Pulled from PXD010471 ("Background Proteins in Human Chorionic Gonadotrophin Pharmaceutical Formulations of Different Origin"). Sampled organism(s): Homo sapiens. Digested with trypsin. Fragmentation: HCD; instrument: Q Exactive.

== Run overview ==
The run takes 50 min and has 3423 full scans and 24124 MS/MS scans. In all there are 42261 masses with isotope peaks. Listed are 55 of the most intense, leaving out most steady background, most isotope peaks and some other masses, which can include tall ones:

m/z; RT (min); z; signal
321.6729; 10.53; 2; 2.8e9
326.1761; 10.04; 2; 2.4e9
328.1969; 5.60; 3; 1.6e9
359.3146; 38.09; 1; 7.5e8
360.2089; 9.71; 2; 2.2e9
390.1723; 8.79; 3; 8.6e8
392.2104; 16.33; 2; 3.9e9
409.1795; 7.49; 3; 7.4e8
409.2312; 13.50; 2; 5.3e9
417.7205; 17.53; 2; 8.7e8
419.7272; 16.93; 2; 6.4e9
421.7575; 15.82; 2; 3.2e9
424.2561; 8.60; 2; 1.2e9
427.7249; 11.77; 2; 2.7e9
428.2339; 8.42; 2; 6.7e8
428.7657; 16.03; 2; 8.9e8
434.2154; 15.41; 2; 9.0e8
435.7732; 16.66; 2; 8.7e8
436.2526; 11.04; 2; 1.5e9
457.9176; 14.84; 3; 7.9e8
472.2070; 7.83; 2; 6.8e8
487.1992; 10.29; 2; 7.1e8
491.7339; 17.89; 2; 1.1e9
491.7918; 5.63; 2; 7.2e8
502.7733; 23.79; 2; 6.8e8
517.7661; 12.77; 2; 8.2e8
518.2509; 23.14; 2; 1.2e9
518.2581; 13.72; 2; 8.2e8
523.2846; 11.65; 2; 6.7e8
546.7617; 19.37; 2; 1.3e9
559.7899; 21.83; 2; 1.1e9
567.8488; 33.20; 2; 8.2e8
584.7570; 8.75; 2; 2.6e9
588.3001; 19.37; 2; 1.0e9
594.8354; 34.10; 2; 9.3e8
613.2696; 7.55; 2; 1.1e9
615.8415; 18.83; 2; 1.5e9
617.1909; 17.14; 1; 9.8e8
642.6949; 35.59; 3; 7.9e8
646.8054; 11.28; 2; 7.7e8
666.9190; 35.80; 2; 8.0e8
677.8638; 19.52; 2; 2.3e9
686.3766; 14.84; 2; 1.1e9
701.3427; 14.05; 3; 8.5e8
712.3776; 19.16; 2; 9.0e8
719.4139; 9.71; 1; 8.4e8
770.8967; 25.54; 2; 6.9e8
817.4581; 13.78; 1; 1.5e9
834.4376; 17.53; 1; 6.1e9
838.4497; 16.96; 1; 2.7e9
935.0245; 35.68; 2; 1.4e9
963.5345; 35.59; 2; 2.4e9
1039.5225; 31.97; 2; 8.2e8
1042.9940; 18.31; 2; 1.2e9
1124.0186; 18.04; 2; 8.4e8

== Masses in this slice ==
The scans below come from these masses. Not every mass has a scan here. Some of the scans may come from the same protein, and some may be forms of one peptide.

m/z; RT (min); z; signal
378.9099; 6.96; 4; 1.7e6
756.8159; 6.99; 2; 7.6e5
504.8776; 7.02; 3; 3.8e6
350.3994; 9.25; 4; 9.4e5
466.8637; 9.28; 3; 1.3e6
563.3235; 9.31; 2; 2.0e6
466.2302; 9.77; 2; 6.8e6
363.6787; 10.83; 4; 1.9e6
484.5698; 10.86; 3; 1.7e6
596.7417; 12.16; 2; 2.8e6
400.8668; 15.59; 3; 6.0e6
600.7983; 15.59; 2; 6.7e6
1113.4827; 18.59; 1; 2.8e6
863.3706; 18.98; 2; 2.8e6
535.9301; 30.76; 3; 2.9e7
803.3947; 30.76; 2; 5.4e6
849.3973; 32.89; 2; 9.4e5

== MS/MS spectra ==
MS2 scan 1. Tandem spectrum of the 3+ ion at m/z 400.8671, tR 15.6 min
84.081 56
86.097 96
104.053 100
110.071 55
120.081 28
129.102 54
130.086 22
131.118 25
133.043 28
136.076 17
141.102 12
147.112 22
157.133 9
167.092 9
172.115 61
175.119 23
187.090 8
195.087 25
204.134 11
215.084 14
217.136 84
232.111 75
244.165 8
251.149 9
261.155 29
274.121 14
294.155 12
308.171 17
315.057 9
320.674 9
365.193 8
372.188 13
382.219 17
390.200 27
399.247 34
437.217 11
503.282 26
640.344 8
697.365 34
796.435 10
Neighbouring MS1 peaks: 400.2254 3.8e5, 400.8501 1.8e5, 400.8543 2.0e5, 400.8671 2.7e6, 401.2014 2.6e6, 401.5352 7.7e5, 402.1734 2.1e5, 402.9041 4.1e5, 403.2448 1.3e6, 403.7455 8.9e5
Putative IDs:
* MLC(+57.02)VGHLEGGK: firm, 99%
Fragment assignments: K-17 immonium (84.08), L/I immonium (86.10), M immonium (104.05), H immonium (110.07), y_1-18 (129.10), y_1-17 (130.09), C(cam) immonium (133.04), y_1 (147.11), int(GH-28) (167.09), y_4-17^2 (187.09), int(GH) (195.09), y_2 (204.13), a_2 (217.14), int(HL) (251.15), y_3 (261.16), int(LC(+57.02)) (274.12), int(VGH) (294.16), int(GHL) (308.17), y_6^2 (320.67), y_4-18 (372.19), y_4 (390.20), int(GHLE) (437.22), y_5 (503.28), y_6 (640.34), y_7 (697.37), y_8 (796.44)

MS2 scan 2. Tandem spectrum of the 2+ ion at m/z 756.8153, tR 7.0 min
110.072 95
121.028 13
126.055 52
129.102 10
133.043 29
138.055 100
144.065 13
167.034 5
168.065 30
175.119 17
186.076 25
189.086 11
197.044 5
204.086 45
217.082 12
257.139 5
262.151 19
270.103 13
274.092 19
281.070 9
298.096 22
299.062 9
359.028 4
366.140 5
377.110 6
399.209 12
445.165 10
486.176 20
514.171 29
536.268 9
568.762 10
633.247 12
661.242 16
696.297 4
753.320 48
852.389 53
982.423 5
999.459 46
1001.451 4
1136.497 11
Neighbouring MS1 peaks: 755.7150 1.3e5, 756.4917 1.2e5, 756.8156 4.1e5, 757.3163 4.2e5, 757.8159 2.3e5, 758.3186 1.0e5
Putative IDs:
* SEC(+57.02)HFVGC(+57.02)HHSR: firm, 99%
Fragment assignments: H immonium (110.07), C(cam) immonium (133.04), y_1 (175.12), a_2 (189.09), b_2 (217.08), y_2 (262.15), int(C(+57.02)H-28) (270.10), int(C(+57.02)H) (298.10), b_3 (377.11), y_3 (399.21), int(C(+57.02)HF) (445.17), a_4 (486.18), b_4 (514.17), y_4 (536.27), y_9^2 (568.76), a_5 (633.25), b_5 (661.24), y_5 (696.30), y_6 (753.32), y_7 (852.39), y_8-17 (982.42), y_8 (999.46)

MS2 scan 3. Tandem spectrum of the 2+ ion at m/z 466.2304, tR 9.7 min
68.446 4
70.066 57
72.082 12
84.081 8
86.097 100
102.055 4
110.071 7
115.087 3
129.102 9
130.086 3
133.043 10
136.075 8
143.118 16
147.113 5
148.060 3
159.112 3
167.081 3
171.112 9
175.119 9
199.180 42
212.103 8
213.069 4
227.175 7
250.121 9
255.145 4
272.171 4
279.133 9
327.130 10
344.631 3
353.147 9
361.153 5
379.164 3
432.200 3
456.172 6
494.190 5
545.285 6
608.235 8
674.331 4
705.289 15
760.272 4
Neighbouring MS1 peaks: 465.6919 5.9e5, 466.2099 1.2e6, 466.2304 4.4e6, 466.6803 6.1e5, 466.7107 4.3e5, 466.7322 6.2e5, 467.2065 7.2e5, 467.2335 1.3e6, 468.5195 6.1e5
Putative IDs:
* ILPNDECK: firm, 99%
Fragment assignments: P immonium (70.07), K-17 immonium (84.08), L/I immonium (86.10), E immonium (102.06), y_1-18 (129.10), y_1-17 (130.09), y_1 (147.11), a_2 (199.18), int(PN) (212.10), b_2 (227.18), y_2 (250.12), int(PND) (327.13), y_6-17^2 (344.63), y_6^2 (353.15), y_3-18 (361.15), y_3 (379.16), int(PNDE) (456.17), y_4 (494.19), y_5 (608.24), y_6 (705.29)

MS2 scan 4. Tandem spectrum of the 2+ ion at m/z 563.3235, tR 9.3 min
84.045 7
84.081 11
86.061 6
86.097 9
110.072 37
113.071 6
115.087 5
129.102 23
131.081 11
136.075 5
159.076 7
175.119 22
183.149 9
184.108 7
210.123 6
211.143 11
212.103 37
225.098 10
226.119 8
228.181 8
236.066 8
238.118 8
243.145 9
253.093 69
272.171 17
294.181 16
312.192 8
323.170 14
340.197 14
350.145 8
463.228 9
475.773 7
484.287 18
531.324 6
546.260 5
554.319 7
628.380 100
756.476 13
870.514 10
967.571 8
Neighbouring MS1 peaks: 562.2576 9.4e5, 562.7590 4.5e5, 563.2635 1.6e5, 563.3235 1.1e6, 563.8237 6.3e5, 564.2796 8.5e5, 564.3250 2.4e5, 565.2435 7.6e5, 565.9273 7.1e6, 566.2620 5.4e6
Putative IDs:
* GTPNKPSVAVR: firm, 99%
Fragment assignments: K-17 immonium (84.08), a_2 (131.08), b_2 (159.08), y_1 (175.12), b_3-18 (238.12), int(PNK) (340.20), y_9-17^2 (475.77), y_9^2 (484.29), y_5 (531.32), p-18^2 (554.32), y_6 (628.38), y_7 (756.48), y_8 (870.51), y_9 (967.57)

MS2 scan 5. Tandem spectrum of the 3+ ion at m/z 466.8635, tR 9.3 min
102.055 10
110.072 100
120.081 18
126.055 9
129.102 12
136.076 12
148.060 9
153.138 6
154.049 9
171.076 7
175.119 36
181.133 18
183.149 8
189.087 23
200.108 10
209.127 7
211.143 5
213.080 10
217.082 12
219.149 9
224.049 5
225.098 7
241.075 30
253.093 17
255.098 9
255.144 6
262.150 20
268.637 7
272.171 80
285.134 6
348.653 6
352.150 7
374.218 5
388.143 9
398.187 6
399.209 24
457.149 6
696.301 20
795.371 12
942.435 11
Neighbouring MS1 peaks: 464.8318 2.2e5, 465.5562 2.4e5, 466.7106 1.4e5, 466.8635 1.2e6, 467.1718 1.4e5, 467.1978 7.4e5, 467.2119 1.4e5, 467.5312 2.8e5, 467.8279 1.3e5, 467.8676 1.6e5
Compared with scan 2, the neutral mass is about 114.05 Da lighter. Shared peaks include scan 2's b_2, y_1, y_2 and y_3.
Putative IDs:
* SECHFVGCHHSR: firm, 99%
Fragment assignments: E immonium (102.06), H immonium (110.07), F immonium (120.08), y_1 (175.12), a_2 (189.09), y_3^2 (200.11), int(CH-28) (213.08), b_2 (217.08), int(HS) (225.10), int(CH) (241.08), y_2 (262.15), y_4^2 (268.64), int(HF) (285.13), y_6^2 (348.65), b_6^2 (352.15), int(CHF) (388.14), y_7^2 (398.19), y_3 (399.21), b_4 (457.15), y_6 (696.30), y_7 (795.37), y_8 (942.44)

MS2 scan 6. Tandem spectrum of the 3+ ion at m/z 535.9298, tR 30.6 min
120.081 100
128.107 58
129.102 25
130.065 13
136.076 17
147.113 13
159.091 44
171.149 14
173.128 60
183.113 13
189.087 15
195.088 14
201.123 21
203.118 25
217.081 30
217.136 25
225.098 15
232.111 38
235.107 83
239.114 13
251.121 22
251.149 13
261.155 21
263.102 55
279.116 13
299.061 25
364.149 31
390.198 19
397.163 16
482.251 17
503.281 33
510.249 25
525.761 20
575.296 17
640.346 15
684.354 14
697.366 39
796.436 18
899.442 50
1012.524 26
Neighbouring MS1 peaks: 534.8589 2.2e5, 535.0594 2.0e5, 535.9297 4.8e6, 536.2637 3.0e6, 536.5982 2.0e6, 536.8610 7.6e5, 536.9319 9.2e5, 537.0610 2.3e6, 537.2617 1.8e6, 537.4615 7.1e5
Against scan 1, this peptide measures about 405.19 Da heavier. The peaks in common include that scan's y_1, y_3, y_4, y_5, y_6, y_7 and y_8.
Putative IDs:
* VTDFMLCVGHLEGGK: firm, 99%
Fragment assignments: F immonium (120.08), y_1-18 (129.10), y_1 (147.11), a_2 (173.13), b_2-18 (183.11), b_2 (201.12), y_3 (261.16), int(TDF) (364.15), y_4 (390.20), int(CVGH) (397.16), y_5 (503.28), y_6 (640.35), y_7 (697.37), y_8 (796.44), y_9 (899.44), y_10 (1012.52)

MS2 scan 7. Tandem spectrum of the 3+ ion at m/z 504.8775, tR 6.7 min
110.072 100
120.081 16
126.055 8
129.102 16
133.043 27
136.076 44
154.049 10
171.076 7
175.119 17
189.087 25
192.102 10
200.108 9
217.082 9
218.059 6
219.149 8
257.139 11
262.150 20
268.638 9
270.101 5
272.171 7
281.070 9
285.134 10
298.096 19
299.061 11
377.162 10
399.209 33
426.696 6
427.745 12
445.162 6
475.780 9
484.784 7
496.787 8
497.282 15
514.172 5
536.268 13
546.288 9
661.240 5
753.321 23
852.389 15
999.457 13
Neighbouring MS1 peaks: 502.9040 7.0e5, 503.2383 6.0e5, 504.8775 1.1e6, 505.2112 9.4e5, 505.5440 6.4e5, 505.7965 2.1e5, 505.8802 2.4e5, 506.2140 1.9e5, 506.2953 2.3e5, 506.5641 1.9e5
Same neutral mass as scan 2, at another charge and at about the same time. Shared peaks include that scan's b_5, y_1, y_2, y_3, y_4, y_6, y_7 and y_8.
Putative IDs:
* SEC(+57.02)HFVGC(+57.02)HHSR: firm, 99%
Fragment assignments: H immonium (110.07), F immonium (120.08), C(cam) immonium (133.04), y_1 (175.12), a_2 (189.09), y_3^2 (200.11), b_2 (217.08), int(GC(+57.02)) (218.06), int(HF-28) (257.14), y_2 (262.15), y_4^2 (268.64), int(C(+57.02)H-28) (270.10), int(HF) (285.13), int(C(+57.02)H) (298.10), y_6^2 (377.16), y_3 (399.21), y_7^2 (426.70), int(C(+57.02)HF) (445.16), b_4 (514.17), y_4 (536.27), b_5 (661.24), y_6 (753.32), y_7 (852.39), y_8 (999.46)

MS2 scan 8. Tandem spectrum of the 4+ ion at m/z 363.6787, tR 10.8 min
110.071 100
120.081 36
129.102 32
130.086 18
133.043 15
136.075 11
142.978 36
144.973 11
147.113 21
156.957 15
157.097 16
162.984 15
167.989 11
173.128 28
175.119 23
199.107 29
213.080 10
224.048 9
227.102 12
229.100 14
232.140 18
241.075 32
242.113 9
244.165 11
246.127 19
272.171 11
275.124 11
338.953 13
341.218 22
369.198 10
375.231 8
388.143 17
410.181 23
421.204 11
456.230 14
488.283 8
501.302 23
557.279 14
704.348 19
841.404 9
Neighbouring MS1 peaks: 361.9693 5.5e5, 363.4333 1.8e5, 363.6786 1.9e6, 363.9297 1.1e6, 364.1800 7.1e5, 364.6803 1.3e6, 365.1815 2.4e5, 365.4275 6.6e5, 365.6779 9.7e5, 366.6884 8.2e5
Putative IDs:
* C(+57.02)LTVHHFTSHGR: firm, 99%
Fragment assignments: H immonium (110.07), F immonium (120.08), a_1 (133.04), y_1 (175.12), y_2 (232.14), a_2 (246.13), y_3 (369.20), y_7^2 (421.20), y_4 (456.23), y_5 (557.28), y_6 (704.35), y_7 (841.40)

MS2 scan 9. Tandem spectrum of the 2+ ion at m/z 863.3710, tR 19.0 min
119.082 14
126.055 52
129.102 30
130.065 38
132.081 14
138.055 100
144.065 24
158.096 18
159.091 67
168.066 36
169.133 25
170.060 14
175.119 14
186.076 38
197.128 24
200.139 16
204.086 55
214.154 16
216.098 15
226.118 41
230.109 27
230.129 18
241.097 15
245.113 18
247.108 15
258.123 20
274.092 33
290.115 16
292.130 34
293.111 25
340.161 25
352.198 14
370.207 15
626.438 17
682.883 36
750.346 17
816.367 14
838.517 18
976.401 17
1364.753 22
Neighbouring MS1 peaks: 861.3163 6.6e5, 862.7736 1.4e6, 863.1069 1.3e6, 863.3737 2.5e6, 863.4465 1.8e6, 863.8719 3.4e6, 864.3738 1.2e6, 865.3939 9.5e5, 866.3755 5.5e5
Putative IDs:
* WAEDKWC(+57.02)PQNTQY: good, 85%
Fragment assignments: W immonium (159.09), a_2 (230.13), b_2 (258.12), y_2-18 (292.13), y_2-17 (293.11), y_6 (750.35), b_6 (816.37), b_7 (976.40)

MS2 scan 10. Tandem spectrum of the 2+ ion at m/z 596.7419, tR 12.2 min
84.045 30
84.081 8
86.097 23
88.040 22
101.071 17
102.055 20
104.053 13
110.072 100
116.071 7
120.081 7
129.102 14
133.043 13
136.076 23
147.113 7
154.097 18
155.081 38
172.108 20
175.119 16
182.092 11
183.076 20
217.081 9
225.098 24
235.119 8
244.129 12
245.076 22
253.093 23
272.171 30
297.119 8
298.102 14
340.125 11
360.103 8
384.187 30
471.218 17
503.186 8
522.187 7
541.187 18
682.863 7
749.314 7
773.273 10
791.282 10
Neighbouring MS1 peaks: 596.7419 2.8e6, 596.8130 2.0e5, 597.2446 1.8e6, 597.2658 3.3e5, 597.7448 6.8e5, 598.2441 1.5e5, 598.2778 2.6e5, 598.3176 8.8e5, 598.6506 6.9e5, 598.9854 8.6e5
Putative IDs:
* QADEDYSHDL: good, 85%
Fragment assignments: E-18 immonium (84.05), L/I immonium (86.10), D immonium (88.04), a_1 (101.07), E immonium (102.06), H immonium (110.07), Y immonium (136.08), a_2 (172.11), b_2-18 (182.09), b_2-17 (183.08), int(DE-28) (217.08), int(SH) (225.10), int(DE) (245.08), int(HD) (253.09), b_3-18 (297.12), b_3-17 (298.10), int(SHD) (340.13), int(DED) (360.10), y_3 (384.19), y_4 (471.22), int(DYSH) (503.19), b_9-18^2 (522.19), b_5-18 (541.19), y_6 (749.31), b_7-18 (791.28)

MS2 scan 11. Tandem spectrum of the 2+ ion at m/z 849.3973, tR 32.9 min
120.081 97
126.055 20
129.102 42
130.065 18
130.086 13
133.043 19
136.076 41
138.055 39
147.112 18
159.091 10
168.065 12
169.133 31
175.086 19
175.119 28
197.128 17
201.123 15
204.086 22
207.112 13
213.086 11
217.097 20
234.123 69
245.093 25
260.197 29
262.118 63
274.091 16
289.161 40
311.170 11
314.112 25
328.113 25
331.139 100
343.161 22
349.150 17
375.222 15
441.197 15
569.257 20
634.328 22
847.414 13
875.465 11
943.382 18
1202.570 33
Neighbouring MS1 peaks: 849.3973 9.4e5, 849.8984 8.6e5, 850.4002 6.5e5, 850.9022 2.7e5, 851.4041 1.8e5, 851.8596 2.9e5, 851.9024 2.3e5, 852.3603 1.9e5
Putative IDs:
* NFSFPDDLQC(+57.02)VDLK: firm, 99%
Fragment assignments: F immonium (120.08), y_1-18 (129.10), y_1-17 (130.09), C(cam) immonium (133.04), y_1 (147.11), int(PD) (213.09), a_2 (234.12), b_2-17 (245.09), y_2 (260.20), b_2 (262.12), int(PDD) (328.11), b_3-18 (331.14), b_3 (349.15), y_3 (375.22), int(PDDL) (441.20), int(PDDLQ) (569.26), y_5 (634.33), y_7 (875.47), y_10 (1202.57)

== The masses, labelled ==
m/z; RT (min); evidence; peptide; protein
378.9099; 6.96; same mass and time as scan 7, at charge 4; SEC(+57.02)HFVGC(+57.02)HHSR; LYPD6B
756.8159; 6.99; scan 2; SEC(+57.02)HFVGC(+57.02)HHSR; LYPD6B
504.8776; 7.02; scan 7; SEC(+57.02)HFVGC(+57.02)HHSR; LYPD6B
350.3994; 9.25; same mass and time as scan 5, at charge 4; SECHFVGCHHSR; LYPD6B
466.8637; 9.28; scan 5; SECHFVGCHHSR; LYPD6B
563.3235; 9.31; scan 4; GTPNKPSVAVR; KLK1
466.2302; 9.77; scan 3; ILPNDECK; KLK1
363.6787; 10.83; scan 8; C(+57.02)LTVHHFTSHGR; LYPD6B
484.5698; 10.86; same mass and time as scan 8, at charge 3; C(+57.02)LTVHHFTSHGR; LYPD6B
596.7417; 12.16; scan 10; QADEDYSHDL; KLK1
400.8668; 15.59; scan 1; MLC(+57.02)VGHLEGGK; KLK1
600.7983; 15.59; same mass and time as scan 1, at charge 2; MLC(+57.02)VGHLEGGK; KLK1
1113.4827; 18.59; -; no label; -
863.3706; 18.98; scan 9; WAEDKWC(+57.02)PQNTQY; LYPD6B
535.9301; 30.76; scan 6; VTDFMLCVGHLEGGK; KLK1
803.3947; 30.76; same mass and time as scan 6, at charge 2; VTDFMLCVGHLEGGK; KLK1
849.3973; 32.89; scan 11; NFSFPDDLQC(+57.02)VDLK; KLK1

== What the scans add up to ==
- Scans 1, 3, 4, 6, 10 and 11: 6 peptides of Kallikrein-1 (KLK1, P06870). These scans cover residues 112-121, 165-186, 193-207 and 236-246 of its 262 residues.
- Scans 2, 5, 7, 8 and 9: 3 peptides of Ly6/PLAUR domain-containing protein 6B (LYPD6B, Q8NI32). These scans cover residues 77-101 and 113-124 of its 183 residues.